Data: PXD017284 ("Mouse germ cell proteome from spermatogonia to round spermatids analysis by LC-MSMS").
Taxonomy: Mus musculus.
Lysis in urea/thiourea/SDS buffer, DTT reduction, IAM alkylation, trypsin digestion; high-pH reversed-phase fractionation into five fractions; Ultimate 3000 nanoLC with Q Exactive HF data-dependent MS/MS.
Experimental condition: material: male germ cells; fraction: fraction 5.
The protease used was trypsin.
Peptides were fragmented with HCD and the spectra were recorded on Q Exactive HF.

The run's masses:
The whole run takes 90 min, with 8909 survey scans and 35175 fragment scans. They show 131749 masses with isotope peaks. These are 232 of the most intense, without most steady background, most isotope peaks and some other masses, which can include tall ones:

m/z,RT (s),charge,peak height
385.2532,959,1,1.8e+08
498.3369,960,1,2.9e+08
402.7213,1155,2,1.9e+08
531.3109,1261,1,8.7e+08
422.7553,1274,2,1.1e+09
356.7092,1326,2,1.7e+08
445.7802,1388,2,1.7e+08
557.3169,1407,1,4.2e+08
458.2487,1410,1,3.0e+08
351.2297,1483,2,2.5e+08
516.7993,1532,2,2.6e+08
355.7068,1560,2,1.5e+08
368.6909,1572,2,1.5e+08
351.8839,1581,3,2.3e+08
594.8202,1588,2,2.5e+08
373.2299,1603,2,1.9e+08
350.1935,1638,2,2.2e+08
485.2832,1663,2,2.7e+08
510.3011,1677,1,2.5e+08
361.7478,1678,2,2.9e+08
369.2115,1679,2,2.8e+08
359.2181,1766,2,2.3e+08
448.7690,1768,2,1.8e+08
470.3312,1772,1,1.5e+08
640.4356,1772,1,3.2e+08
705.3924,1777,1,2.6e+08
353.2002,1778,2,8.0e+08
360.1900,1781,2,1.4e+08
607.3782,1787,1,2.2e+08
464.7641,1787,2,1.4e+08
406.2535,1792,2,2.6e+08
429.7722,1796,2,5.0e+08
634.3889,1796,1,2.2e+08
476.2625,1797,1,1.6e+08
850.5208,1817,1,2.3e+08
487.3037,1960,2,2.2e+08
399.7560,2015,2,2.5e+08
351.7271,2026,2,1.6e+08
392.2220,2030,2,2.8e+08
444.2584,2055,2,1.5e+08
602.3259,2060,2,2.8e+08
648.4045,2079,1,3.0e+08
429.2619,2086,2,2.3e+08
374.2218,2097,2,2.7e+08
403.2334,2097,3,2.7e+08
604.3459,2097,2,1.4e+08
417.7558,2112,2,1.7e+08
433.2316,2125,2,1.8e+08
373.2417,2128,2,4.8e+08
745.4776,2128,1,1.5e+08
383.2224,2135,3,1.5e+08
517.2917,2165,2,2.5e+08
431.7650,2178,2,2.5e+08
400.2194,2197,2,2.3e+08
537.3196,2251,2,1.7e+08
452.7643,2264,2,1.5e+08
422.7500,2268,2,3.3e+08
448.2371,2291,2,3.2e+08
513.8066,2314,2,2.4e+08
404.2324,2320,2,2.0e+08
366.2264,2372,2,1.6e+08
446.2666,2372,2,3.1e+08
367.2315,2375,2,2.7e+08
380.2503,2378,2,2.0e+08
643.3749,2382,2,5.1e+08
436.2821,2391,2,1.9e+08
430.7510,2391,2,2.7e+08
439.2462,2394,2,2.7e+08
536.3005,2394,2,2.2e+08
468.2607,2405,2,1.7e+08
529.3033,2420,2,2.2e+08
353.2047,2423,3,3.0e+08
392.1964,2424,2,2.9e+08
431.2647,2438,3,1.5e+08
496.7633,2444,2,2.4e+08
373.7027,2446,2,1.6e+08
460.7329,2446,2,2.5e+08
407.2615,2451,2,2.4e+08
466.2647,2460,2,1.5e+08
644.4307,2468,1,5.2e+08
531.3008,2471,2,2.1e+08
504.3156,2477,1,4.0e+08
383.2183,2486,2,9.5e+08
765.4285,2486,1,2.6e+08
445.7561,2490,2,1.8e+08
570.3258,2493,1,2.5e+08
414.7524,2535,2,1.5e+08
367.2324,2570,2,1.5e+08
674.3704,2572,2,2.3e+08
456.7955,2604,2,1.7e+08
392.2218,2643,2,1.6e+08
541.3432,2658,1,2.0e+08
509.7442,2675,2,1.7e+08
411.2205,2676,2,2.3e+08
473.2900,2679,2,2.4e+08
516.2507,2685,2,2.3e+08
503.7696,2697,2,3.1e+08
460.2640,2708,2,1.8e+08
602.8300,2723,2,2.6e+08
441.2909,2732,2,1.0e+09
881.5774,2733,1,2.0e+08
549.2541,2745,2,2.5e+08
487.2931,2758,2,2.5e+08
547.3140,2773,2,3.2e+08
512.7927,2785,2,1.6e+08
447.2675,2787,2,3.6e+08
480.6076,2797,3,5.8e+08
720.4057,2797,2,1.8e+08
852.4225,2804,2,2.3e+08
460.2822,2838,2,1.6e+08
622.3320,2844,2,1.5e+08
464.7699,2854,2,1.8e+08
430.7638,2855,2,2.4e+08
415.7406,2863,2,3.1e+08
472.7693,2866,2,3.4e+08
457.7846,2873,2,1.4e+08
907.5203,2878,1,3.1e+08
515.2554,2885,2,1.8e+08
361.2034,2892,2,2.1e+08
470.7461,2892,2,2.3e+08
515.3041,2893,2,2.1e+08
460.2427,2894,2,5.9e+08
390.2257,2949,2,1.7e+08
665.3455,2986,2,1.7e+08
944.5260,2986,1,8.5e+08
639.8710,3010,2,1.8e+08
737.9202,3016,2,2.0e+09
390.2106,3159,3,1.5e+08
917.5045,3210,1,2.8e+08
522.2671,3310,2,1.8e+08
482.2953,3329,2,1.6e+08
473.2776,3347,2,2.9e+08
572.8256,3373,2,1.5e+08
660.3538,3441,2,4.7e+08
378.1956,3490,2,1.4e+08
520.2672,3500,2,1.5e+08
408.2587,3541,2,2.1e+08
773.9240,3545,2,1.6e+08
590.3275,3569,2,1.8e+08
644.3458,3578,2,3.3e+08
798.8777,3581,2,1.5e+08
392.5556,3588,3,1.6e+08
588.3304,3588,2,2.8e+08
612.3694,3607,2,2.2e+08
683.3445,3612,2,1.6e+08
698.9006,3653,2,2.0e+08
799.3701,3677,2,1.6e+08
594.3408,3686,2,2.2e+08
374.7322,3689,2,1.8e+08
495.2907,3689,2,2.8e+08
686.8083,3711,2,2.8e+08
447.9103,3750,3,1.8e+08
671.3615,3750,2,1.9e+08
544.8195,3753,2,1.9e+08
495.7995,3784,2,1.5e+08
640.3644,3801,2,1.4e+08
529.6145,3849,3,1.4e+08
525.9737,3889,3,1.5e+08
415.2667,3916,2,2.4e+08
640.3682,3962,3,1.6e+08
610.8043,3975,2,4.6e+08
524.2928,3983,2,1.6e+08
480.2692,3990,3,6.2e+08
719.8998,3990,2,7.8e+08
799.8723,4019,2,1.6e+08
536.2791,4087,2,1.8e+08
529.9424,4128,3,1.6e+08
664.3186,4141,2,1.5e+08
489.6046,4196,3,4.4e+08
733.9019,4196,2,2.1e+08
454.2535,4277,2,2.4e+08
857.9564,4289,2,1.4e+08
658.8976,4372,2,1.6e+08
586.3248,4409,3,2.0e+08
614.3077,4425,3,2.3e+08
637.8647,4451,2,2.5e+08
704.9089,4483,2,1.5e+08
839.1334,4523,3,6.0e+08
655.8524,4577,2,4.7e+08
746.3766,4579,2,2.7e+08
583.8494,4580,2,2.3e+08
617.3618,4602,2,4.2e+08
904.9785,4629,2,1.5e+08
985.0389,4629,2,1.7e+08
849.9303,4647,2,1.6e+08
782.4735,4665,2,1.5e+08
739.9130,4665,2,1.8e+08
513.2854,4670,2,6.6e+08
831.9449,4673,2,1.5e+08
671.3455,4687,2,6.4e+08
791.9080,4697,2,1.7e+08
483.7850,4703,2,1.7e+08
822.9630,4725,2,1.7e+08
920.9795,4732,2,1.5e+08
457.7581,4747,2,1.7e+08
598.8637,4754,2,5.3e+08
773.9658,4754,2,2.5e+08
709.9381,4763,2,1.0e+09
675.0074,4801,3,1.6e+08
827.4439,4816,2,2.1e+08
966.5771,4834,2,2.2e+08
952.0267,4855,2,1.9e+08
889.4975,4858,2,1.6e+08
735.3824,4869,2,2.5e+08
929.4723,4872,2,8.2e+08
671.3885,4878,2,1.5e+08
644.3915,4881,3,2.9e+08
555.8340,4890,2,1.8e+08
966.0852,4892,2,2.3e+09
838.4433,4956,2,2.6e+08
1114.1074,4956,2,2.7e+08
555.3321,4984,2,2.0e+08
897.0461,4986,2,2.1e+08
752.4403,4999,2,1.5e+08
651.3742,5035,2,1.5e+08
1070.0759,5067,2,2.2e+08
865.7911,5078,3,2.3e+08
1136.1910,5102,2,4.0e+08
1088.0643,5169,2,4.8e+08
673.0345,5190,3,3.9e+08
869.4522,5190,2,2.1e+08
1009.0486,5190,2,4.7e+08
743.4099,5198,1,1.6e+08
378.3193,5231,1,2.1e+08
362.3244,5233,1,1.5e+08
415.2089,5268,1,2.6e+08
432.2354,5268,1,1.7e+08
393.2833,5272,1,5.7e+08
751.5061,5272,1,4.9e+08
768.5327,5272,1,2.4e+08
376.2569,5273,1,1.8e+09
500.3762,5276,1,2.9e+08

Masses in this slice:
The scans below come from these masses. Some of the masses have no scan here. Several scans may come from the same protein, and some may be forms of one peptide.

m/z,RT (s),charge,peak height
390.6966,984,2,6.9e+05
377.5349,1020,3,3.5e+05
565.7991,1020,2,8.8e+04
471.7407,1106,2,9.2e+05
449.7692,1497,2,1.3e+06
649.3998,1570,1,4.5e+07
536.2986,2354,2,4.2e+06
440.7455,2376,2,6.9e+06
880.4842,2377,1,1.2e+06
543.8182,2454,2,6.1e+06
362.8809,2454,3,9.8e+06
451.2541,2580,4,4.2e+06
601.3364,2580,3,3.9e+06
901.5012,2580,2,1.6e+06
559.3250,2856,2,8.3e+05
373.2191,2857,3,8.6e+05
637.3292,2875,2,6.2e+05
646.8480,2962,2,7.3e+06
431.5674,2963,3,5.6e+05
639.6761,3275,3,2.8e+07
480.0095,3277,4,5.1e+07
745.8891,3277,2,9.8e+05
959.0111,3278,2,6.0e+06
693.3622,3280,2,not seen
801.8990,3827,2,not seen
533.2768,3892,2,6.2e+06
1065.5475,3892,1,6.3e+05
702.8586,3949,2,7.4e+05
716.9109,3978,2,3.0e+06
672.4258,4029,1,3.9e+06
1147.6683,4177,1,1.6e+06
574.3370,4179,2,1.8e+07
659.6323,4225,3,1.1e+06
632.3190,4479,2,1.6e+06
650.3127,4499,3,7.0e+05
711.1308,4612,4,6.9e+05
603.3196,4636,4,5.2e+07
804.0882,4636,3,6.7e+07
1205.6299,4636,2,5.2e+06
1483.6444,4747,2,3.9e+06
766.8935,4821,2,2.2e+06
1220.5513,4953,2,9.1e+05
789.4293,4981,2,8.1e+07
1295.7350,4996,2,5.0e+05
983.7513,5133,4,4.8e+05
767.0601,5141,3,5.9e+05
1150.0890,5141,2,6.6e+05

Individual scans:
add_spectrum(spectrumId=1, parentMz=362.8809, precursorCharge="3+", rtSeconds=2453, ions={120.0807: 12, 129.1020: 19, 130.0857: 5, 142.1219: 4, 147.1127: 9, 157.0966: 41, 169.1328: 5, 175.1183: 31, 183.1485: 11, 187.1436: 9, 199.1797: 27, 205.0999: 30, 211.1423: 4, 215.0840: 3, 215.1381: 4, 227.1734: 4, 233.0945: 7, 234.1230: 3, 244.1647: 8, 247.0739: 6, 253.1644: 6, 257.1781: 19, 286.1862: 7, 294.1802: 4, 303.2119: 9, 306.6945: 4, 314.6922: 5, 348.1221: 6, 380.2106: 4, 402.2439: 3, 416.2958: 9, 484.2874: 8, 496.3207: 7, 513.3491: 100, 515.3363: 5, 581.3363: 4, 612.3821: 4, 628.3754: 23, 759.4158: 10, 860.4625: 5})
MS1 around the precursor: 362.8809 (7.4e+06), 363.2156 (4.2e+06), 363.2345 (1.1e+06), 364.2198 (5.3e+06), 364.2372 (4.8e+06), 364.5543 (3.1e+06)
Suggested sequence: LLTMDPIKR
Match confidence: near certain
From: Cyclin-dependent kinase 8 (Cdk8, Q8R3L8)
Ions assigned: y1 175.1183, int. PI-CO 183.1485, int. LT-CO 187.1436, a2 199.1797, int. TM-CO 205.0999, int. PI 211.1423, int. TM-H2O 215.0840, int. LT 215.1381, b2 227.1734, int. TM 233.0945, int. MD 247.0739, y4++ 257.1781, y2-NH3 286.1862, y2 303.2119, y5++ 314.6922, int. TMD 348.1221, y6++ 380.2106, y3 416.2958, y4-NH3 496.3207, y4 513.3491, y5 628.3754, y6 759.4158, y7 860.4625

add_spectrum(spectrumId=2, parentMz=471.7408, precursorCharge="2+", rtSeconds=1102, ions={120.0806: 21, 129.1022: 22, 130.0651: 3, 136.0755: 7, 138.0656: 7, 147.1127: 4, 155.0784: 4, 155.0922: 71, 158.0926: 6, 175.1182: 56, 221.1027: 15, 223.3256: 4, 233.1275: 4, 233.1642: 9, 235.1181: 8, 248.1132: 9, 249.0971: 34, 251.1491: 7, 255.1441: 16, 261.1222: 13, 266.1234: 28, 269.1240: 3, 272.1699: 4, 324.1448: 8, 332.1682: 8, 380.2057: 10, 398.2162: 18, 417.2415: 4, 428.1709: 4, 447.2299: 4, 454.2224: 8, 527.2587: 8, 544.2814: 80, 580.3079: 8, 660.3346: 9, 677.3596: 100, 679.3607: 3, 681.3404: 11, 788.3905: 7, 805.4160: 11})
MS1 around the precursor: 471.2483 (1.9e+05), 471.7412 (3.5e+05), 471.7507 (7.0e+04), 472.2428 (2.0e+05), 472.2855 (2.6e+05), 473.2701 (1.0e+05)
Suggested sequence: HQYLPER
Match confidence: very likely
From: 480-kDa ankyrinG (Ank3, W6PPR4)
Ions assigned: immonium Y 136.0755, y1-NH3 158.0926, y1 175.1182, b2-H2O 248.1132, b2-NH3 249.0971, b2 266.1234, y5-NH3 660.3346, y5 677.3596, y6-NH3 788.3905, y6 805.4160

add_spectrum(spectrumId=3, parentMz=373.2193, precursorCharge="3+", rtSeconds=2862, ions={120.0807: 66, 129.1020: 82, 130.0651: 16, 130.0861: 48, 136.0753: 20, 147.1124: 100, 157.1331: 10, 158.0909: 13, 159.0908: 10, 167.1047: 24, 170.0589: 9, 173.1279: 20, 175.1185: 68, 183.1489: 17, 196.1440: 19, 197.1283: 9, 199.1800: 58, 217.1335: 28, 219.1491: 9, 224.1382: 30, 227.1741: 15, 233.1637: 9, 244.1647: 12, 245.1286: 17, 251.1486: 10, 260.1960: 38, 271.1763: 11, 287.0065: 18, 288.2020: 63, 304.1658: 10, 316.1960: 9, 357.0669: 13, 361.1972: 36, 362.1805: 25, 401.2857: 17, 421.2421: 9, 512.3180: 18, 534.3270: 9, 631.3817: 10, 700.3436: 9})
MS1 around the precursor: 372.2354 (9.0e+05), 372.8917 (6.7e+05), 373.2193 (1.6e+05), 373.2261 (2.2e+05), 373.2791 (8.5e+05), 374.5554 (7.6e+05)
Suggested sequence: (-17.03)-QLHLNQLIR
Match confidence: near certain
From: DNA replication licensing factor MCM2 (Mcm2, P97310)
Ions assigned: y1-NH3 158.0909, y1 175.1185, a2 197.1283, y2-NH3 271.1763, y2 288.2020, b3 362.1805, y3 401.2857, y4-NH3 512.3180, b6-NH3 700.3436

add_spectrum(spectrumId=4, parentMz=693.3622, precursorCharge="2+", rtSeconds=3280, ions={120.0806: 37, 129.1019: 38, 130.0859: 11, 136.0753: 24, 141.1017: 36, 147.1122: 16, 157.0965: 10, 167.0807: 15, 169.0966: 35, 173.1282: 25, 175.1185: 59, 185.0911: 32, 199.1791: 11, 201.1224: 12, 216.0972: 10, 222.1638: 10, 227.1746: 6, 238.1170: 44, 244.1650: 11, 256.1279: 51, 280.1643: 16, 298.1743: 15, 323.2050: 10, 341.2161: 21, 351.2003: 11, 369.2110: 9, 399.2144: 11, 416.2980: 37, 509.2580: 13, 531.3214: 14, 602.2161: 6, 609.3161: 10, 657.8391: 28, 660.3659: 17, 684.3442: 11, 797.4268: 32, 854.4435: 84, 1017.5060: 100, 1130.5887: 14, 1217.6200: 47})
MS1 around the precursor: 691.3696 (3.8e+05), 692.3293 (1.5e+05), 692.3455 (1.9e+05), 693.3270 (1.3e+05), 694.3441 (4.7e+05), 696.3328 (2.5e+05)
Suggested sequence: APSIYGHEDIKR
Match confidence: near certain
From: DNA replication licensing factor MCM2 (Mcm2, P97310)
Ions assigned: immonium Y 136.0753, a2 141.1017, int. PS-CO 157.0965, int. PS-H2O 167.0807, b2 169.0966, int. SI-CO 173.1282, y1 175.1185, int. PS 185.0911, int. SI 201.1224, b3-H2O 238.1170, b3 256.1279, int. PSI-H2O 280.1643, int. PSI 298.1743, a4 341.2161, b4-H2O 351.2003, b4 369.2110, y6++ 399.2144, y3 416.2980, y8++ 509.2580, y4 531.3214, y10++ 609.3161, y11++ 657.8391, y5 660.3659, y6 797.4268, y7 854.4435, y8 1017.5060, y9 1130.5887, y10 1217.6200

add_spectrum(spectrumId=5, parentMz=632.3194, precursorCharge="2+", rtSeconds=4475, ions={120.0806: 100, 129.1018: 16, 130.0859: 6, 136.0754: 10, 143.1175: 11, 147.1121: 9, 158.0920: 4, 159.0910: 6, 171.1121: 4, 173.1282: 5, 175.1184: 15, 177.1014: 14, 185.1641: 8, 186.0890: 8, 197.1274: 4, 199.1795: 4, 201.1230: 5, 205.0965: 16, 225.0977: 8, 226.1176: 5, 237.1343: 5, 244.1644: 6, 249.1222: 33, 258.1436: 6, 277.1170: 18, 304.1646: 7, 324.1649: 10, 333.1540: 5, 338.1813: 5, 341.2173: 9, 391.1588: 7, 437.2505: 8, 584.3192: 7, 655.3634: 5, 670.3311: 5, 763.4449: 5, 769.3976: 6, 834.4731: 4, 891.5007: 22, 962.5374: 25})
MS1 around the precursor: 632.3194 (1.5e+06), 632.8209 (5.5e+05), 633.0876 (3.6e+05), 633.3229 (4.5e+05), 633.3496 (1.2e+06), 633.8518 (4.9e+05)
Suggested sequence: unassigned

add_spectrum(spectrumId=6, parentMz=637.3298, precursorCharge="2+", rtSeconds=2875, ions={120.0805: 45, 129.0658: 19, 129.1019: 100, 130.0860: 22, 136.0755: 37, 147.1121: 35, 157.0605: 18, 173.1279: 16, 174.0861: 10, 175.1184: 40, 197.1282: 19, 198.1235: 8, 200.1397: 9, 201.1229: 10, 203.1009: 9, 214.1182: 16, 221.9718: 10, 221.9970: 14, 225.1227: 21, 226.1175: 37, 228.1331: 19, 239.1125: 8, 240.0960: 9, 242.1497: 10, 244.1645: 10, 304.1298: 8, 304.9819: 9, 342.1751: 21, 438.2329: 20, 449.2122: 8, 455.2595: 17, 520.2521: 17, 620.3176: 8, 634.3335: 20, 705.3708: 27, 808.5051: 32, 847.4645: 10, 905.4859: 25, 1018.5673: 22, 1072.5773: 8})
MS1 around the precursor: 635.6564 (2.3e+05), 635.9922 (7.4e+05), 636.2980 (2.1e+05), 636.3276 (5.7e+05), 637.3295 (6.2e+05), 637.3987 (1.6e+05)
Suggested sequence: NSPQTLLAGMNK
Match confidence: very likely
From: ATP-binding cassette sub-family E member 1 (Abce1, P61222)
Ions assigned: y1-H2O 129.1019, y1-NH3 130.0860, y1 147.1121, a2 174.0861, y4 449.2122, y5 520.2521, y8 847.4645, y10 1072.5773

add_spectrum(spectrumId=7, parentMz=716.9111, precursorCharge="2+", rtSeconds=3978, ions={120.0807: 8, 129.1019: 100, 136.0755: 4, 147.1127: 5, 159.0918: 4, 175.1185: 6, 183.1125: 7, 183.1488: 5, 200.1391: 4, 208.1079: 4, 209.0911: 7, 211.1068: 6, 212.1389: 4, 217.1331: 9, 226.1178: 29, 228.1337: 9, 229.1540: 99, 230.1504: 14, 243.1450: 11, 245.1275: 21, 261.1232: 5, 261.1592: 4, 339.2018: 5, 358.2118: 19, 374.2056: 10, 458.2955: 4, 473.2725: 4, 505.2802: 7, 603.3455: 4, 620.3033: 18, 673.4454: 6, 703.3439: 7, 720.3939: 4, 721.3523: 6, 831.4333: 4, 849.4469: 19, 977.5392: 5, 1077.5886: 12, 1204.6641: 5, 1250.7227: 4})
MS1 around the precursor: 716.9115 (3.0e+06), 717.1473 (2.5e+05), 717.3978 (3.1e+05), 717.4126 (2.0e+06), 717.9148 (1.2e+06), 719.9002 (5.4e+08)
Suggested sequence: LNKPFLFDTKPL
Match confidence: likely
From: Calnexin (Canx, P35564), if the peptide is right
Ions assigned: immonium F 120.0807, a2 200.1391, b2-NH3 211.1068, b2 228.1337, y2 229.1540, b3-NH3 339.2018, int. PFL 358.2118, y4 458.2955, int. PFLF 505.2802, y10++ 603.3455, int. PFLFD 620.3033, y6 720.3939, int. PFLFDT 721.3523, y9 1077.5886, b10 1204.6641

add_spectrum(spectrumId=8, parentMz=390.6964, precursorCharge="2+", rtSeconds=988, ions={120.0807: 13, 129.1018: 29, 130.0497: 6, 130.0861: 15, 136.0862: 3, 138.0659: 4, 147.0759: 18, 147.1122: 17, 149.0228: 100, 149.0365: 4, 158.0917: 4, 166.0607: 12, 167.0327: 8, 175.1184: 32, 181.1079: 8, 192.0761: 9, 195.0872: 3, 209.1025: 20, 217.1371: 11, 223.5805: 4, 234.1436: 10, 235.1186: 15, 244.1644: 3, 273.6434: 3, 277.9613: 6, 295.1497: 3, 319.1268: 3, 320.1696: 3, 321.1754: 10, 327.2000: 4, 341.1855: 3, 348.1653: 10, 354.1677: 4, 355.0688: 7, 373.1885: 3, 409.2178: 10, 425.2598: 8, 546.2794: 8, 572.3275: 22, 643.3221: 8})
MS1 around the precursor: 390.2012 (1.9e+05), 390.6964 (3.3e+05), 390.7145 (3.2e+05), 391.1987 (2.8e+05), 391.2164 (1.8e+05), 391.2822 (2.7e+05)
Suggested sequence: none found

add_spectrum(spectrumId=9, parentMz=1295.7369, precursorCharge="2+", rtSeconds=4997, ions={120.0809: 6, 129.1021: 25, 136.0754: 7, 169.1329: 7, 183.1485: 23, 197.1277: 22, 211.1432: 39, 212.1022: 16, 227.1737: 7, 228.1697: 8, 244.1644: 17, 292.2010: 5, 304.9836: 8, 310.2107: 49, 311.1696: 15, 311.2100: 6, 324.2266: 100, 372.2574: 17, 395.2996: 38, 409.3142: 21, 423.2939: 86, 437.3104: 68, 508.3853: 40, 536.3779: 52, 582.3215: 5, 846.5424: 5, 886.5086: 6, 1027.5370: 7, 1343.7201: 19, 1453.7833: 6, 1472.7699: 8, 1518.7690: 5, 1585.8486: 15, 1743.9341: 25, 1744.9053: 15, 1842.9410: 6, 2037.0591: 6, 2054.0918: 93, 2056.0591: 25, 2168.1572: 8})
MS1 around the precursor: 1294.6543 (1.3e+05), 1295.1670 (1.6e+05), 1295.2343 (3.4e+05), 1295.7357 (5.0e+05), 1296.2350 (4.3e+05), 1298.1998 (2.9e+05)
Suggested sequence: VPLLLPNVSALESQIEMGNIVKPK picked at isotope +1
Match confidence: very likely
From: Reticulon-4 (Rtn4, Q99P72)
Ions assigned: y1-H2O 129.1021, a2 169.1329, int. PL-CO 183.1485, b2 197.1277, int. PL 211.1432, int. PN 212.1022, int. LL 227.1737, int. VK 228.1697, y2 244.1644, b3-H2O 292.2010, b3 310.2107, int. PNV 311.1696, int. PLL 324.2266, y3 372.2574, a4 395.2996, b4 423.2939, int. PLLL 437.3104, a5 508.3853, b5 536.3779, int. PNVSAL 582.3215, b8 846.5424, y8 886.5086, y19++ 1027.5370, y12 1343.7201, y13 1472.7699, y14 1585.8486, y16 1743.9341, y19-NH3 2037.0591, y19 2054.0918

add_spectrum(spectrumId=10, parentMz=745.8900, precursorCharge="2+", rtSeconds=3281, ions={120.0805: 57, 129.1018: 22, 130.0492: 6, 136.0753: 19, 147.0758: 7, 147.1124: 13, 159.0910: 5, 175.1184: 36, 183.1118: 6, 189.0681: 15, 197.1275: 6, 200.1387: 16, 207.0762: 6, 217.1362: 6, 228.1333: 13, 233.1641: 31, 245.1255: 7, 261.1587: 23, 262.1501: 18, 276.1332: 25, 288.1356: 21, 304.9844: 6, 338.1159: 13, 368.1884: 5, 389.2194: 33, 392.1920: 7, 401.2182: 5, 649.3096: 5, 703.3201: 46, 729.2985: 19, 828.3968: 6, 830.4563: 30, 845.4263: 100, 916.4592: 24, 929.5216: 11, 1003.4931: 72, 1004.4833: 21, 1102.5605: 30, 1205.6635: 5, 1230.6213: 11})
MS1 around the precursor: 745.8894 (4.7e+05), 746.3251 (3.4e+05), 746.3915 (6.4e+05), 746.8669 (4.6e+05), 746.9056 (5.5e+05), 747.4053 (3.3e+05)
Suggested sequence: LFQVSAPVSQQMR
Match confidence: near certain
From: Transmembrane protein 35B (Tmem35b, Q3U0Y2)
Ions assigned: immonium F 120.0805, y1 175.1184, int. PV 197.1275, int. QV-CO 200.1387, int. QV 228.1333, a2 233.1641, b2 261.1587, int. FQ 276.1332, b3 389.2194, y5 649.3096, y7-NH3 828.3968, y7 845.4263, y8 916.4592, y9 1003.4931, y10 1102.5605, y11 1230.6213

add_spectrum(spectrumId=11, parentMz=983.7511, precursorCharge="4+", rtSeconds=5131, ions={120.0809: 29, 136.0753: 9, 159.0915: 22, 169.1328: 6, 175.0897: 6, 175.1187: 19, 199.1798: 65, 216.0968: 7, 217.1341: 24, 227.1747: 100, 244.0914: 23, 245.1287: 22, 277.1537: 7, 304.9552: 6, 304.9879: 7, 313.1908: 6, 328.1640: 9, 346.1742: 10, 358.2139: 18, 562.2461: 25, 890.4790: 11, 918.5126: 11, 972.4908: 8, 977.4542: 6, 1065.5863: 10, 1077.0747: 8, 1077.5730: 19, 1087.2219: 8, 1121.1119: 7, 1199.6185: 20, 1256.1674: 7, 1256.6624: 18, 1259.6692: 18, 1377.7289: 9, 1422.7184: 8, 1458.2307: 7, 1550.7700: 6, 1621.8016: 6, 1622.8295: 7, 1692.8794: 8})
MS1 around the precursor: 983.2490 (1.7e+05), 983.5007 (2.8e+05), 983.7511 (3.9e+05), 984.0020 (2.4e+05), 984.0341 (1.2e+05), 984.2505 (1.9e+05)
Suggested sequence: ILMAN(+0.98)GAPFTTDWLGTSPLHLAAQYGHFSTTEVLLR picked at isotope +2
Match confidence: very likely
Could also be: ILMANGAPFTTDWLGTSPLHLAAQYGHFSTTEVLLR picked at isotope +3 (long shot)
The 1 Da shift has two readings: isotope or deamidation.
From: GA-binding protein subunit beta-1 (Gabpb1, Q00420)
Ions assigned (top candidate): immonium F 120.0809, immonium Y 136.0753, immonium W 159.0915, y1 175.1187, a2 199.1798, int. LM-CO 217.1341, b2 227.1747, int. AN(+0.98)G 244.0914, int. LM 245.1287, int. PFT-H2O 328.1640, int. PFT 346.1742, b3 358.2139, int. PFTTD 562.2461, y8 918.5126, y9 1065.5863, y19++ 1077.0747, y19++ M+1 1077.5730, y22++ 1199.6185, y23++ 1256.1674, y23++ M+1 1256.6624, y11 1259.6692, y12 1422.7184, y13 1550.7700, y14 1621.8016, y15 1692.8794

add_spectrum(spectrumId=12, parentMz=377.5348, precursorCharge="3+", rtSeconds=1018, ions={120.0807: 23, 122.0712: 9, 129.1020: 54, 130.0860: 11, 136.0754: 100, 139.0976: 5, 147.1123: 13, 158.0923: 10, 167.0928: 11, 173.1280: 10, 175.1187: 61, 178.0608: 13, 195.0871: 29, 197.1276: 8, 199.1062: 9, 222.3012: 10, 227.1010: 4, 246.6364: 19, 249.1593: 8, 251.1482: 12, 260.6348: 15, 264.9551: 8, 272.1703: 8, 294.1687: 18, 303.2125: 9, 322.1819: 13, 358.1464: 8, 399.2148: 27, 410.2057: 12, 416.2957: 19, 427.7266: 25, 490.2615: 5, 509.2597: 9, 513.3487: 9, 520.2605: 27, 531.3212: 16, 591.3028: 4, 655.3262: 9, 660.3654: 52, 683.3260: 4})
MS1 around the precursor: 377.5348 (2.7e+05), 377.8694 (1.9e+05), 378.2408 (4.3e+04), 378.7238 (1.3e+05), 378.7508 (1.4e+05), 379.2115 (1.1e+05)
Relative to scan 4, this peptide measures about 255.13 Da lighter. The peaks in common include scan 4's y1, y3, y4, y5, y6++ and y8++.
Suggested sequence: IYGHEDIKR
Match confidence: near certain
From: DNA replication licensing factor MCM2 (Mcm2, P97310)
Ions assigned: immonium Y 136.0754, y1-NH3 158.0923, int. GH-CO 167.0928, y1 175.1187, int. GH 195.0871, a2 249.1593, y2 303.2125, y6++ 399.2148, y3 416.2957, y7++ 427.7266, y8++ 509.2597, y4 531.3212, y5 660.3654

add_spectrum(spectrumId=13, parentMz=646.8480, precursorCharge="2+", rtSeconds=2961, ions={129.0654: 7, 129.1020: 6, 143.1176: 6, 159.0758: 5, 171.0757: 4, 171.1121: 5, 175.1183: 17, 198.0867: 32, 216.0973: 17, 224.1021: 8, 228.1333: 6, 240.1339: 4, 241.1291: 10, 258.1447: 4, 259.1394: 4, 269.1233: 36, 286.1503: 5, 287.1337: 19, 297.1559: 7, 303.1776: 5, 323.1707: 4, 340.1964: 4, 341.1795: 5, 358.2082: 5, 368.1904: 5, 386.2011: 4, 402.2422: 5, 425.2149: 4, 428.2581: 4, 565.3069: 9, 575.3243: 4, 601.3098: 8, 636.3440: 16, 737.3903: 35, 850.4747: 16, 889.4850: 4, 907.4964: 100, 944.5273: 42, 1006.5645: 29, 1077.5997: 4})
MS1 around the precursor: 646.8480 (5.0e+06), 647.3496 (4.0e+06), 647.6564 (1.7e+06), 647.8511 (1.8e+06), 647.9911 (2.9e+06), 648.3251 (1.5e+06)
Suggested sequence: GASAVGLTAYVQR
Match confidence: near certain
From: DNA replication licensing factor MCM2 (Mcm2, P97310)
Ions assigned: b2 129.0654, int. AV-CO 143.1176, int. AS 159.0758, int. AV 171.1121, y1 175.1183, b3-H2O 198.0867, b3 216.0973, int. VQ 228.1333, int. SAV-H2O 240.1339, int. SAV 258.1447, a4 259.1394, b4-H2O 269.1233, y2-NH3 286.1503, b4 287.1337, y2 303.1776, a5 358.2082, b5-H2O 368.1904, b5 386.2011, y3 402.2422, b6-H2O 425.2149, y4 565.3069, y5 636.3440, y6 737.3903, y7 850.4747, y8-H2O 889.4850, y8 907.4964, y9 1006.5645, y10 1077.5997

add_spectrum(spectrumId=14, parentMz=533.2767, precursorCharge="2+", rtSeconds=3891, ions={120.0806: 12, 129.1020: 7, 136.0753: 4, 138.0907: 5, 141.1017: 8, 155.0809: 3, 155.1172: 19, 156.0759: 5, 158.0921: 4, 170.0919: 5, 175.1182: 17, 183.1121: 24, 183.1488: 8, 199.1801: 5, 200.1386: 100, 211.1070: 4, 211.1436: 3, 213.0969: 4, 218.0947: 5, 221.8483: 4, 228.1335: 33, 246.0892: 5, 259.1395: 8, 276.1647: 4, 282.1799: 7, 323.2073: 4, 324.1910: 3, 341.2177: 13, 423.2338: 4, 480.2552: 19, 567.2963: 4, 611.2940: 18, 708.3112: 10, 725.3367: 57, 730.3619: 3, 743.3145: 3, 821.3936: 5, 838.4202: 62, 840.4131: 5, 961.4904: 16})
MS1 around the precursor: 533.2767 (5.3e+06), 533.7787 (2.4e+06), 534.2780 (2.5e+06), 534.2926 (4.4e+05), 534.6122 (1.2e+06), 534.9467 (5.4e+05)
Suggested sequence: NLLNMGFTR
Match confidence: near certain
From: Uncharacterized protein FAM241A (Fam241a, Q9CZL2)
Ions assigned: immonium F 120.0806, y1-NH3 158.0921, y1 175.1182, a2 200.1386, b2-NH3 211.1070, int. NM-CO 218.0947, b2 228.1335, int. NM 246.0892, y2-NH3 259.1395, y2 276.1647, b3-H2O 323.2073, b3-NH3 324.1910, b3 341.2177, y3 423.2338, y4 480.2552, y5 611.2940, y6-NH3 708.3112, y6 725.3367, y7-NH3 821.3936, y7 838.4202

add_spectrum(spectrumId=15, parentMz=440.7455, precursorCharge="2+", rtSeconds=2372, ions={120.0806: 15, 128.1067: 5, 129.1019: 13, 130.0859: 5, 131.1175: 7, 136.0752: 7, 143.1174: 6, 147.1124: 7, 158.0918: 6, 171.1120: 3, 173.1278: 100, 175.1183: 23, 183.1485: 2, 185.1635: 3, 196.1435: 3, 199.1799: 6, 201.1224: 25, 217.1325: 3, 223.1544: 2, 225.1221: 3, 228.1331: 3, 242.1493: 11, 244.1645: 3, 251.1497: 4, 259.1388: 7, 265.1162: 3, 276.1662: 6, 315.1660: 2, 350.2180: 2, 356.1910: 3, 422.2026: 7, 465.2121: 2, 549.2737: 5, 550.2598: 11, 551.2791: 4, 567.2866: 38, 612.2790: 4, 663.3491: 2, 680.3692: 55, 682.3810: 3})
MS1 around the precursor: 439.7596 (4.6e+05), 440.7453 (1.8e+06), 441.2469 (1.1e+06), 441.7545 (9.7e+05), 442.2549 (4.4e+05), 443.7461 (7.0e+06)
Suggested sequence: SLLQYTR
Match confidence: very likely
From: Choline kinase alpha (Chka, O54804)
Ions assigned: immonium Y 136.0752, y1-NH3 158.0918, a2 173.1278, y1 175.1183, b2 201.1224, int. LQ 242.1493, y2-NH3 259.1388, int. YT 265.1162, y2 276.1662, y3-NH3 422.2026, y4-H2O 549.2737, y4-NH3 550.2598, y4 567.2866, y5-NH3 663.3491, y5 680.3692

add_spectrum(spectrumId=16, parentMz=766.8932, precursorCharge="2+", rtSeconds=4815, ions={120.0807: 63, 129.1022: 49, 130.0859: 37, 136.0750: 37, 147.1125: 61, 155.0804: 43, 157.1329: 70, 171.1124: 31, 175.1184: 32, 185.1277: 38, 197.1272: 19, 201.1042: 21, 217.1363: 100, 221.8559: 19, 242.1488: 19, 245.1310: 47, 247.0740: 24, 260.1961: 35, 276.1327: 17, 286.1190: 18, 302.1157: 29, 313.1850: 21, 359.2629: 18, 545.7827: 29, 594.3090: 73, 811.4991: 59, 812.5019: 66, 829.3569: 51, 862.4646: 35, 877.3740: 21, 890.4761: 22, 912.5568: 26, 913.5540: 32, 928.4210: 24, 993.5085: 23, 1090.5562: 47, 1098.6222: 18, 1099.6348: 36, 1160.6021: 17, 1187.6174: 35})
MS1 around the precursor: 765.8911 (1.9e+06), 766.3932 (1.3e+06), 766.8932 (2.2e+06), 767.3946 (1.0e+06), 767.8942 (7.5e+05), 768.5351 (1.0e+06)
Suggested sequence: MLTPPMGTVMDVLK
Match confidence: near certain
From: Transforming growth factor-beta-induced protein ig-h3 (Tgfbi, P82198)
Ions assigned: y1-H2O 129.1022, y1-NH3 130.0859, y1 147.1125, a2 217.1363, b2 245.1310, y2 260.1961, int. PMG 286.1190, y3 359.2629, y10++ 545.7827, y11++ 594.3090, y8 862.4646, y9 993.5085, y10 1090.5562, y11 1187.6174

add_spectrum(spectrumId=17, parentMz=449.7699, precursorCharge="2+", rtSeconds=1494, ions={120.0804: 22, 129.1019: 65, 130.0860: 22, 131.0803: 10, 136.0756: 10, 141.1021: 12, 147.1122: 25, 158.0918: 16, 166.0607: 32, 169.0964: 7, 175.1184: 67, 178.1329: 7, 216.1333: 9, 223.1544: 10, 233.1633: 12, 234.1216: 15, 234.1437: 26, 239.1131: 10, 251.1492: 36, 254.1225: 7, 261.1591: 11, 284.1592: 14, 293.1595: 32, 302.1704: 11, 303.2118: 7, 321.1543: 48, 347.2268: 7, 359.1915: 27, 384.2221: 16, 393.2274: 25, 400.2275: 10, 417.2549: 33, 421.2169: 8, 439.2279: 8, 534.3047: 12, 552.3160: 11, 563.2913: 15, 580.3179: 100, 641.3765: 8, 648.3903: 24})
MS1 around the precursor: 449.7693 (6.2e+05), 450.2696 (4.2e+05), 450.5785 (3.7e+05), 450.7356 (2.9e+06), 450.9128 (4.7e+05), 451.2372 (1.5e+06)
Suggested sequence: IHTSLLSK
Match confidence: near certain
From: Phosphatidylinositol glycan anchor biosynthesis, class G (Pigg, D3Z3Y1)
Ions assigned: y1-H2O 129.1019, y1-NH3 130.0860, y1 147.1122, y2-H2O 216.1333, a2 223.1544, y2 234.1437, b2 251.1492, int. TSL-H2O 284.1592, int. TSL 302.1704, y3 347.2268, y7-H2O++ 384.2221, y7++ 393.2274, b4-H2O 421.2169, b4 439.2279, b5-H2O 534.3047, b5 552.3160, y6 648.3903

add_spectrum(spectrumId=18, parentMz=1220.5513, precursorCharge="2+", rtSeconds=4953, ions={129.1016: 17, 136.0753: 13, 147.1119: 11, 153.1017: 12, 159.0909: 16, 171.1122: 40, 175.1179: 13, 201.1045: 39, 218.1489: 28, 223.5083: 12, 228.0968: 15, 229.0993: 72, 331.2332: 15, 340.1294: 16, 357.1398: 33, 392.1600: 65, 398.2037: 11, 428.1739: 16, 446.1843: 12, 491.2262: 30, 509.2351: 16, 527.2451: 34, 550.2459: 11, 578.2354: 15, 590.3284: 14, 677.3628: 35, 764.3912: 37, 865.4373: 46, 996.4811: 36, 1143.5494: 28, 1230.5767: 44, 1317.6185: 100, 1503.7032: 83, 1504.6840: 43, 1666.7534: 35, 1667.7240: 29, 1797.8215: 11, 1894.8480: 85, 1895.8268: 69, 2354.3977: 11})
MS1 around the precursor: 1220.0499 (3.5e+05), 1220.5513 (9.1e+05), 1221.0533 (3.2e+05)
Suggested sequence: VATGSEPMYWSSFMTSSMQLAK picked at isotope +1
Match confidence: near certain
From: Autophagy-related protein 2 homolog B (Atg2b, Q80XK6)
Ions assigned: y1-H2O 129.1016, immonium Y 136.0753, y1 147.1119, b2-H2O 153.1017, immonium W 159.0909, b2 171.1122, int. PM-CO 201.1045, y2 218.1489, int. PM 229.0993, y3 331.2332, int. PMY 392.1600, b5-H2O 398.2037, b6-H2O 527.2451, y5 590.3284, y6 677.3628, y7 764.3912, y8 865.4373, y9 996.4811, y10 1143.5494, y11 1230.5767, y12 1317.6185, y13 1503.7032, y14 1666.7534, y16 1894.8480

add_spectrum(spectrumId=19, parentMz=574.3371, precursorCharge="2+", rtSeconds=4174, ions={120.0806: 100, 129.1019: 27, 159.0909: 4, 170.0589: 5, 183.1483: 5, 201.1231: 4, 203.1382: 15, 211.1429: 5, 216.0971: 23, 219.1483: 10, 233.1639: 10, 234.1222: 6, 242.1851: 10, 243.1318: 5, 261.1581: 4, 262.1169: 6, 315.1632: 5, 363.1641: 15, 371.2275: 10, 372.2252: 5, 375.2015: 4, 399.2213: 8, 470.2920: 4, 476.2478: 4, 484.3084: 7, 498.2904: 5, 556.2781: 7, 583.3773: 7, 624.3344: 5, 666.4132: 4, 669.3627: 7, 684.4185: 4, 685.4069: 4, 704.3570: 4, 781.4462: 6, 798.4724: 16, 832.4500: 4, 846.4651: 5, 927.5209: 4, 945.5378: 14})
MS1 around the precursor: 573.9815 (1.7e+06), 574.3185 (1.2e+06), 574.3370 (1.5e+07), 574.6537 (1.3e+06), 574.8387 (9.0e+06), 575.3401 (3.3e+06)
Suggested sequence: LKEIVTNFLA
Match confidence: near certain
From: ATP synthase F(1) complex subunit alpha, mitochondrial (Atp5f1a, Q03265)
Ions assigned: immonium F 120.0806, int. VT 201.1231, y2 203.1382, int. TN 216.0971, int. FL-CO 233.1639, int. NF-CO 234.1222, b2 242.1851, int. EI 243.1318, int. FL 261.1581, int. NF 262.1169, int. VTN 315.1632, int. TNF 363.1641, b3 371.2275, int. NFL 375.2015, int. KEIV 470.2920, int. TNFL 476.2478, b4 484.3084, b5 583.3773, b6-H2O 666.4132, b6 684.4185, b7-NH3 781.4462, b7 798.4724, b8-H2O 927.5209, b8 945.5378

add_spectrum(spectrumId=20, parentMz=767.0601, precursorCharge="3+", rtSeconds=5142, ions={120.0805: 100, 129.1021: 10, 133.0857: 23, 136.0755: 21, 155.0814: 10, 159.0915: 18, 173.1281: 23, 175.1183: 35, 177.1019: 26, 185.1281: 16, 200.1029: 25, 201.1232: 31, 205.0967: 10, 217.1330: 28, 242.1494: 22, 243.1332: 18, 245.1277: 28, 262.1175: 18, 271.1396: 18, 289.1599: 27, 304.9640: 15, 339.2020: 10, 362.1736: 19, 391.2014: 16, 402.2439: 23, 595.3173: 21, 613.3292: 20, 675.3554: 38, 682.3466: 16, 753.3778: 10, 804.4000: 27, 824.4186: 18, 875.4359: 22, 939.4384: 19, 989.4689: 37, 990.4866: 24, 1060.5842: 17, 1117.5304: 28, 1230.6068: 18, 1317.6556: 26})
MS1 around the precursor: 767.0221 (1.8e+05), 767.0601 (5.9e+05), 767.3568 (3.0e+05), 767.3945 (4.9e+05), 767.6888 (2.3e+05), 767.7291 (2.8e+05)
Suggested sequence: QAALSAALQQSLQNAESWINR
Match confidence: near certain
From: Disco-interacting protein 2 homolog B (Dip2b, Q3UH60)
Ions assigned: immonium W 159.0915, int. LS-CO 173.1281, y1 175.1183, int. AL 185.1281, b2 200.1029, int. LS 201.1232, int. LQ 242.1494, b3 271.1396, y2 289.1599, y3 402.2439, b7-H2O 595.3173, b7 613.3292, y5 675.3554, y6 804.4000, y7 875.4359, y8 989.4689, y9 1117.5304, y10 1230.6068, y11 1317.6556

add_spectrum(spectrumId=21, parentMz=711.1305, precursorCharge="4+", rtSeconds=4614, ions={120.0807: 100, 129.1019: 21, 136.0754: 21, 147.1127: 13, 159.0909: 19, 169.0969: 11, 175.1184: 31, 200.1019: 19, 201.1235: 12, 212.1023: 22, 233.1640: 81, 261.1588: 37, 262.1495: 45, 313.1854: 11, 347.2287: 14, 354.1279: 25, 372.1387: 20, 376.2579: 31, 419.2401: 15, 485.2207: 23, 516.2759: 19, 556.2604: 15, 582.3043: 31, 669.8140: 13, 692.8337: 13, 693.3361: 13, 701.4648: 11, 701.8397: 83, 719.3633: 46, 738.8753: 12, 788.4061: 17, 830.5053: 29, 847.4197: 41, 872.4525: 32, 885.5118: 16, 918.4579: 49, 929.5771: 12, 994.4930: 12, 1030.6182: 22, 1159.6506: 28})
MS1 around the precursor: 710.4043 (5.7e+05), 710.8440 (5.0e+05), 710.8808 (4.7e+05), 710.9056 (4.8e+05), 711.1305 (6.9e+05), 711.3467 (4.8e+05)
Suggested sequence: KLQLTPGFPNPAVADAYLRPVVDDSR picked at isotope +2
Match confidence: toss-up
From: DNA excision repair protein ERCC-5 (Ercc5, P35689), if the peptide is right
Ions assigned: immonium F 120.0807, immonium Y 136.0754, y1 175.1184, b4-H2O++ 233.1640, y2 262.1495, y13++ 738.8753, y14++ 788.4061, y16++ 872.4525, b8 885.5118

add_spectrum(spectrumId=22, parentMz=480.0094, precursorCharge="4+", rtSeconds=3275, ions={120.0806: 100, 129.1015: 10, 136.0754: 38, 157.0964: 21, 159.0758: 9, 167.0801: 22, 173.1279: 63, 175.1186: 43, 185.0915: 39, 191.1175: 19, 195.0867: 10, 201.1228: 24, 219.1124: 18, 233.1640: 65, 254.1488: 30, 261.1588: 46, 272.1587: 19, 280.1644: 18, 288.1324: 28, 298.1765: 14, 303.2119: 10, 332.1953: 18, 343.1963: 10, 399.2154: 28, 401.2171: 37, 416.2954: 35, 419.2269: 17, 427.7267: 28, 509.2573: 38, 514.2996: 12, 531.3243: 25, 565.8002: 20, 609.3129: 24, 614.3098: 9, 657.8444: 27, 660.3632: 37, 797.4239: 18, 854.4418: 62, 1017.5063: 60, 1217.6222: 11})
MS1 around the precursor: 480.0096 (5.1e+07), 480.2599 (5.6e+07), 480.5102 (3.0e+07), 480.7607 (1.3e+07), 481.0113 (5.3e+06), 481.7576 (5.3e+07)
Relative to scan 4, the neutral mass is about 531.30 Da heavier. The peaks in common include scan 4's y6, y6++, y7, y8, y8++, y10, y10++ and y11++.
Suggested sequence: IFASIAPSIYGHEDIKR
Match confidence: near certain
From: DNA replication licensing factor MCM2 (Mcm2, P97310)
Ions assigned: immonium F 120.0806, immonium Y 136.0754, int. PS-CO 157.0964, int. AS 159.0758, int. PS-H2O 167.0801, int. SI-CO 173.1279, y1 175.1186, int. PS 185.0915, int. FA-CO 191.1175, int. GH 195.0867, int. SI 201.1228, int. FA 219.1124, a2 233.1640, int. ASI-H2O 254.1488, b2 261.1588, int. ASI 272.1587, int. PSI-H2O 280.1644, int. PSI 298.1765, y2 303.2119, b3 332.1953, int. ASIA 343.1963, y6++ 399.2154, b4-H2O 401.2171, y3 416.2954, b4 419.2269, y7++ 427.7267, y8++ 509.2573, b5-H2O 514.2996, y4 531.3243, y9++ 565.8002, y10++ 609.3129, y11++ 657.8444, y5 660.3632, y6 797.4239, y7 854.4418, y8 1017.5063, y10 1217.6222

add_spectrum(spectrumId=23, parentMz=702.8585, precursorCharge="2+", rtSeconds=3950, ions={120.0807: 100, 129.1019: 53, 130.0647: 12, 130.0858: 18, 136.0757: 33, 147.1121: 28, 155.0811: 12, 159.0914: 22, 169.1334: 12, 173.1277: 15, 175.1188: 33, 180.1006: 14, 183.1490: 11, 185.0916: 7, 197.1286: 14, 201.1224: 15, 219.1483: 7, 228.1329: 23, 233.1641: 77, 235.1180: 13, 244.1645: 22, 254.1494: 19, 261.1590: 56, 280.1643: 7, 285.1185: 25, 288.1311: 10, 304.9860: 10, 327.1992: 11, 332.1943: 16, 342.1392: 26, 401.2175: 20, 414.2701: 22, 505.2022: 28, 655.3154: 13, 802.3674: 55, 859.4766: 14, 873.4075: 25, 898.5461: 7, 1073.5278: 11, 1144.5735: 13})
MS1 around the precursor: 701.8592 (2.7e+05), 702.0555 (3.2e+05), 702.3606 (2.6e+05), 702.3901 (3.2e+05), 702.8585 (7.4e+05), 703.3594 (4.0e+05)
Compared with scan 22, the neutral mass is about 512.31 Da lighter. The peaks in common include that scan's b2 and b3. Moved by the same mass: that scan's y6 to 285.1185 (y2 here), y7 to 342.1392 (y3 here), y8 to 505.2022 (y4 here).
Suggested sequence: IFASIAPSIYGHE
Match confidence: near certain
From: DNA replication licensing factor MCM2 (Mcm2, P97310)
Ions assigned: immonium F 120.0807, immonium Y 136.0757, int. SI-CO 173.1277, int. PS 185.0916, int. SI 201.1224, a2 233.1641, b2 261.1590, y2 285.1185, b3 332.1943, y3 342.1392, b4-H2O 401.2175, y4 505.2022, int. PSIYGH 655.3154, y7 802.3674, y8 873.4075, y10 1073.5278

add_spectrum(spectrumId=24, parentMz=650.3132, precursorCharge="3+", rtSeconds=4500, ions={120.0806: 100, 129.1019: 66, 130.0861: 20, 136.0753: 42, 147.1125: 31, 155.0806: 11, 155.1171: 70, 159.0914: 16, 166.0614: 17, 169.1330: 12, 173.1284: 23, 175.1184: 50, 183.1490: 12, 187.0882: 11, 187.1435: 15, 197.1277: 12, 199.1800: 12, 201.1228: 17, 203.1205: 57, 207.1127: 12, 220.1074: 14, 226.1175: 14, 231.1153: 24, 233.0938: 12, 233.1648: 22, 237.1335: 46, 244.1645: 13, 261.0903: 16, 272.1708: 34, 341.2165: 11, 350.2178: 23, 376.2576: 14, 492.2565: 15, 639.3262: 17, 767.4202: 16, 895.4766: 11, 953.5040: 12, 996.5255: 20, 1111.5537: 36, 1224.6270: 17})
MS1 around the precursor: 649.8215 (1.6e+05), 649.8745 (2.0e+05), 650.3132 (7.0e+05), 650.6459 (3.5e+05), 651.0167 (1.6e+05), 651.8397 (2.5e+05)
Suggested sequence: VMMESFIDTQKFSVMR
Match confidence: near certain
From: DNA replication licensing factor MCM2 (Mcm2, P97310)
Ions assigned: immonium F 120.0806, y1 175.1184, b2 231.1153, y4 492.2565, y5 639.3262, y6 767.4202, y7 895.4766, y8 996.5255, y9 1111.5537, y10 1224.6270

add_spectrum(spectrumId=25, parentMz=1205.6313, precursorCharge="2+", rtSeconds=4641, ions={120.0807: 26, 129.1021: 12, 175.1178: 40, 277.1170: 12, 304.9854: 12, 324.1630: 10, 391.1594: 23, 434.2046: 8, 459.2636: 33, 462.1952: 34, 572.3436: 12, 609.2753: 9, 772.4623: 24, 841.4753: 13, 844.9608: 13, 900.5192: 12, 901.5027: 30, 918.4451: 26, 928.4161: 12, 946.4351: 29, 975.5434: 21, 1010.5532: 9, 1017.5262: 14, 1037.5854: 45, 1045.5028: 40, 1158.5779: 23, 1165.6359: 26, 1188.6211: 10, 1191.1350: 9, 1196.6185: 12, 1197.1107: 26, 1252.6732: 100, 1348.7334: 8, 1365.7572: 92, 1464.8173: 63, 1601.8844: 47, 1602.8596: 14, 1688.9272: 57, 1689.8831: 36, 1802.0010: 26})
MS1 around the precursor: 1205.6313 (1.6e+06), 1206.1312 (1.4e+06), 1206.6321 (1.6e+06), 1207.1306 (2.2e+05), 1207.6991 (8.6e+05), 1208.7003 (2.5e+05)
Suggested sequence: FENAFLSHVISQHQSLLGNIR
Match confidence: near certain
From: ATP synthase F(1) complex subunit alpha, mitochondrial (Atp5f1a, Q03265)
Ions assigned: immonium F 120.0807, y1 175.1178, b2 277.1170, int. SHV 324.1630, b3 391.1594, a4 434.2046, y4 459.2636, b4 462.1952, y5 572.3436, y7 772.4623, y15++ 844.9608, y8 900.5192, y16++ 901.5027, a8 918.4451, b8-H2O 928.4161, b8 946.4351, y18++ 1010.5532, y9 1037.5854, b9 1045.5028, b10 1158.5779, y10 1165.6359, prec-H2O++ 1196.6185, prec-NH3++ 1197.1107, y11 1252.6732, y12-NH3 1348.7334, y12 1365.7572, y13 1464.8173, y14 1601.8844, y15 1688.9272, y16 1802.0010

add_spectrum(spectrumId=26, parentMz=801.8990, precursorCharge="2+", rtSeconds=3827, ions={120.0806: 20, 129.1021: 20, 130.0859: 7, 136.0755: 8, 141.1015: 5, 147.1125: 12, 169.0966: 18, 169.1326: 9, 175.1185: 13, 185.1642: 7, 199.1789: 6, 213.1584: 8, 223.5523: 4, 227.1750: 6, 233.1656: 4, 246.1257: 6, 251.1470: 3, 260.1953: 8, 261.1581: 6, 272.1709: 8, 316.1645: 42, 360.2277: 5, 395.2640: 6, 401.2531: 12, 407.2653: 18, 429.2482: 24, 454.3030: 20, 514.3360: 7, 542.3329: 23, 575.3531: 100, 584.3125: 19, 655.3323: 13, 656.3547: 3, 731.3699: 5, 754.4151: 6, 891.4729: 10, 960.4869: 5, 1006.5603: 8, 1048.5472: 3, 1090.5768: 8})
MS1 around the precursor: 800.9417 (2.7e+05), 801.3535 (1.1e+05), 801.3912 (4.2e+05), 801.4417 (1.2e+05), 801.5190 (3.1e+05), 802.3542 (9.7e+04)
Suggested sequence: unassigned

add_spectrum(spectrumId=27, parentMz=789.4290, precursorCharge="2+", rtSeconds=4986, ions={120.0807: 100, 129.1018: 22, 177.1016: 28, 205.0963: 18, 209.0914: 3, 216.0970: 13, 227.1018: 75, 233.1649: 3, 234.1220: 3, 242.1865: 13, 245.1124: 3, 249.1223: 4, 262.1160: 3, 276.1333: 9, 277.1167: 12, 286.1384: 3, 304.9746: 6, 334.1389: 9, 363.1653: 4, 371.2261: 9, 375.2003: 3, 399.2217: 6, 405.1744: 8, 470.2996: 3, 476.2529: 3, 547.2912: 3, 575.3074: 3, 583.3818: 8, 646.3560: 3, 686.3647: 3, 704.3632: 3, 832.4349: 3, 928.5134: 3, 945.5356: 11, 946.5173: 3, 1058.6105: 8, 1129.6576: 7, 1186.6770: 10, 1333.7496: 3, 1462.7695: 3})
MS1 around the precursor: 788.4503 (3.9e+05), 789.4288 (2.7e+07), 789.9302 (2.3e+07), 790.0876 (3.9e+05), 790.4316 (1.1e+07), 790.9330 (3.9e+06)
Relative to scan 19, the neutral mass is about 430.18 Da heavier. Recurring here: that scan's b2, b3, b5 and b8.
Suggested sequence: LKEIVTNFLAGFEP
Match confidence: near certain
From: ATP synthase F(1) complex subunit alpha, mitochondrial (Atp5f1a, Q03265)
Ions assigned: immonium F 120.0807, int. GF-CO 177.1016, int. GF 205.0963, int. TN 216.0970, y2-H2O 227.1018, int. NF-CO 234.1220, b2 242.1865, y2 245.1124, int. FE-CO 249.1223, int. NF 262.1160, int. AGF 276.1333, int. FE 277.1167, int. GFE 334.1389, int. TNF 363.1653, b3 371.2261, int. NFL 375.2003, int. AGFE 405.1744, b5 583.3818, b8-NH3 928.5134, b8 945.5356, b9 1058.6105, b10 1129.6576, b11 1186.6770, b12 1333.7496, b13 1462.7695

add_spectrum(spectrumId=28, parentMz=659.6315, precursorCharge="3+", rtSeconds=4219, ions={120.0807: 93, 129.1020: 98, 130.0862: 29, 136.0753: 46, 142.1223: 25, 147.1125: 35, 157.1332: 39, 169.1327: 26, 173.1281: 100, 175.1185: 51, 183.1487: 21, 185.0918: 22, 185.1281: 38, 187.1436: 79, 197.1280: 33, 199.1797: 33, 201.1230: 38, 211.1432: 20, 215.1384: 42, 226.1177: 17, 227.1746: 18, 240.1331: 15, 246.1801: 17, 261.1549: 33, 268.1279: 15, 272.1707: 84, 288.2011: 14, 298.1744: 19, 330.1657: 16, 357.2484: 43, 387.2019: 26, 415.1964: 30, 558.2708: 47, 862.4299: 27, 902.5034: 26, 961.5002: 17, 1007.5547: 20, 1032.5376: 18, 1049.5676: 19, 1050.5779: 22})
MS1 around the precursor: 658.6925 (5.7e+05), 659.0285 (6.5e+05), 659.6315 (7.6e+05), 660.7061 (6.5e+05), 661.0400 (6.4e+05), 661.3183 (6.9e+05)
Suggested sequence: LTTVEMMASHMYASYNK
Match confidence: toss-up
From: Autophagy-related protein 2 homolog B (Atg2b, Q80XK6), if the peptide is right
Ions assigned: y1-H2O 129.1020, y1-NH3 130.0862, immonium Y 136.0753, y1 147.1125, a2 187.1436, b2-H2O 197.1280, b2 215.1384, y2 261.1549, b3-H2O 298.1744, int. TVE 330.1657

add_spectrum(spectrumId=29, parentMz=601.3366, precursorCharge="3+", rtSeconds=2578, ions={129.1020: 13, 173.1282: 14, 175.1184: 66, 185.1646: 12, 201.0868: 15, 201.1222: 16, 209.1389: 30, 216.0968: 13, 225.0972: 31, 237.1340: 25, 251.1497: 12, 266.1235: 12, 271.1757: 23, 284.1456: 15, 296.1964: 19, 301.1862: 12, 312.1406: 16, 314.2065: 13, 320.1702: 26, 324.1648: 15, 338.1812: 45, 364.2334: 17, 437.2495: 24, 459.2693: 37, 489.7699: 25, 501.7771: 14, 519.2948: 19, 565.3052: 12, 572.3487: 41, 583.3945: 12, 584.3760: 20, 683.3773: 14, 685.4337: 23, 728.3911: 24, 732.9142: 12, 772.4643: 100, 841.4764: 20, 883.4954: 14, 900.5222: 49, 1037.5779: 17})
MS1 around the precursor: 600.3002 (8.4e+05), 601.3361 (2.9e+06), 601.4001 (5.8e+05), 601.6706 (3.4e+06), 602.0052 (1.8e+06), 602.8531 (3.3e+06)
Against scan 25, the neutral mass is about 608.26 Da lighter. Shared peaks include that scan's y1, y4, y5, y7, y8 and y9. Moved by the same mass: that scan's b8 to 338.1812 (b3 here), b9 to 437.2495 (b4 here).
Suggested sequence: LSHVISQHQSLLGNIR
Match confidence: near certain
From: ATP synthase F(1) complex subunit alpha, mitochondrial (Atp5f1a, Q03265)
Ions assigned: a2 173.1282, y1 175.1184, b2 201.1222, int. HV-CO 209.1389, int. SQ 216.0968, int. SH 225.0972, int. HV 237.1340, int. QH 266.1235, y2-NH3 271.1757, int. SLL-H2O 296.1964, int. SLL 314.2065, b3-H2O 320.1702, int. SHV 324.1648, b3 338.1812, b4 437.2495, y4 459.2693, y9++ 519.2948, y5 572.3487, y12++ 683.3773, y6 685.4337, y13++ 732.9142, y7 772.4643, y8-NH3 883.4954, y8 900.5222, y9 1037.5779

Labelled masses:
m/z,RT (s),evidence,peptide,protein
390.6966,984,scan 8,no label,-
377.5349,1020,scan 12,IYGHEDIKR,Mcm2
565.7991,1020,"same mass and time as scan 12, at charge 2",IYGHEDIKR,Mcm2
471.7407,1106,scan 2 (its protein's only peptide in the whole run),HQYLPER,Ank3 (rests on one peptide)
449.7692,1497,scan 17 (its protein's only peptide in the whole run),IHTSLLSK,Pigg (rests on one peptide)
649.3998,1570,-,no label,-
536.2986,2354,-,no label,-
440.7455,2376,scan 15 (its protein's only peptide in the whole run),SLLQYTR,Chka (rests on one peptide)
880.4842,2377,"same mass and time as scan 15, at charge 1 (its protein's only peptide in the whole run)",SLLQYTR,Chka (rests on one peptide)
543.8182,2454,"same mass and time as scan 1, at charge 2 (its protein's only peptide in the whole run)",LLTMDPIKR,Cdk8 (rests on one peptide)
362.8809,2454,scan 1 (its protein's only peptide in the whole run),LLTMDPIKR,Cdk8 (rests on one peptide)
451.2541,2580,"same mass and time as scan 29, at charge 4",LSHVISQHQSLLGNIR,Atp5f1a
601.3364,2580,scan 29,LSHVISQHQSLLGNIR,Atp5f1a
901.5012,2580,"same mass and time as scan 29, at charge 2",LSHVISQHQSLLGNIR,Atp5f1a
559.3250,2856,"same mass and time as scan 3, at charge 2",(-17.03)-QLHLNQLIR,Mcm2
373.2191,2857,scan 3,(-17.03)-QLHLNQLIR,Mcm2
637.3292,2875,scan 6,NSPQTLLAGMNK,Abce1
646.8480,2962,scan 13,GASAVGLTAYVQR,Mcm2
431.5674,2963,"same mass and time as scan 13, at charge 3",GASAVGLTAYVQR,Mcm2
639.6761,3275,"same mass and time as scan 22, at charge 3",IFASIAPSIYGHEDIKR,Mcm2
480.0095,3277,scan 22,IFASIAPSIYGHEDIKR,Mcm2
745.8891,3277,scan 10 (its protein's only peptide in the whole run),LFQVSAPVSQQMR,Tmem35b (rests on one peptide)
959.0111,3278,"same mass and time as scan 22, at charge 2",IFASIAPSIYGHEDIKR,Mcm2
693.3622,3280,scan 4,APSIYGHEDIKR,Mcm2
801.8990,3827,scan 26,no label,-
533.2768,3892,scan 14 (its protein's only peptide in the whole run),NLLNMGFTR,Fam241a (rests on one peptide)
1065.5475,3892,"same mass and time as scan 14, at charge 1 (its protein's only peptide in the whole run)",NLLNMGFTR,Fam241a (rests on one peptide)
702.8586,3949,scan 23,IFASIAPSIYGHE,Mcm2
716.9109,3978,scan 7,LNKPFLFDTKPL (uncertain),"Canx, if the peptide is right"
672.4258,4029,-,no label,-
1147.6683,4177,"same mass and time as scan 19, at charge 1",LKEIVTNFLA,Atp5f1a
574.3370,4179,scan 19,LKEIVTNFLA,Atp5f1a
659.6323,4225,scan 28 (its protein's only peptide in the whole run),LTTVEMMASHMYASYNK (uncertain),"Atg2b, if the peptide is right (rests on one peptide)"
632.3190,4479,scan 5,no label,-
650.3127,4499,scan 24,VMMESFIDTQKFSVMR,Mcm2
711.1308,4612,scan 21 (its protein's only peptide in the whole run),KLQLTPGFPNPAVADAYLRPVVDDSR picked at isotope +2 (uncertain),"Ercc5, if the peptide is right (rests on one peptide)"
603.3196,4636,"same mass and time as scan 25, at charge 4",FENAFLSHVISQHQSLLGNIR,Atp5f1a
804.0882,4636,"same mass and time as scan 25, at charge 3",FENAFLSHVISQHQSLLGNIR,Atp5f1a
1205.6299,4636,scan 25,FENAFLSHVISQHQSLLGNIR,Atp5f1a
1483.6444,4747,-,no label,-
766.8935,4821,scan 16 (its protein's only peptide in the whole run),MLTPPMGTVMDVLK,Tgfbi (rests on one peptide)
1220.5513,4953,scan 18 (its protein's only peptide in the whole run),VATGSEPMYWSSFMTSSMQLAK picked at isotope +1,Atg2b (rests on one peptide)
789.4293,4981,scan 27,LKEIVTNFLAGFEP,Atp5f1a
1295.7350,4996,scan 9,VPLLLPNVSALESQIEMGNIVKPK picked at isotope +1,Rtn4
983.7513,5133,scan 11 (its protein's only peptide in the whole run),ILMAN(+0.98)GAPFTTDWLGTSPLHLAAQYGHFSTTEVLLR picked at isotope +2,Gabpb1 (rests on one peptide)
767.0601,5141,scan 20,QAALSAALQQSLQNAESWINR,Dip2b
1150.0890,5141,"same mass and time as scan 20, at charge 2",QAALSAALQQSLQNAESWINR,Dip2b

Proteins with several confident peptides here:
- Scans 3, 4, 12, 13, 22, 23 and 24: 7 peptides of DNA replication licensing factor MCM2 (Mcm2, P97310). These scans cover residues 299-307, 477-493, 550-562 and 797-812 of its 904 residues.
- Scans 19, 25, 27 and 29: 4 peptides of ATP synthase F(1) complex subunit alpha, mitochondrial (Atp5f1a, Q03265). These scans cover residues 507-527 and 540-553 of its 553 residues.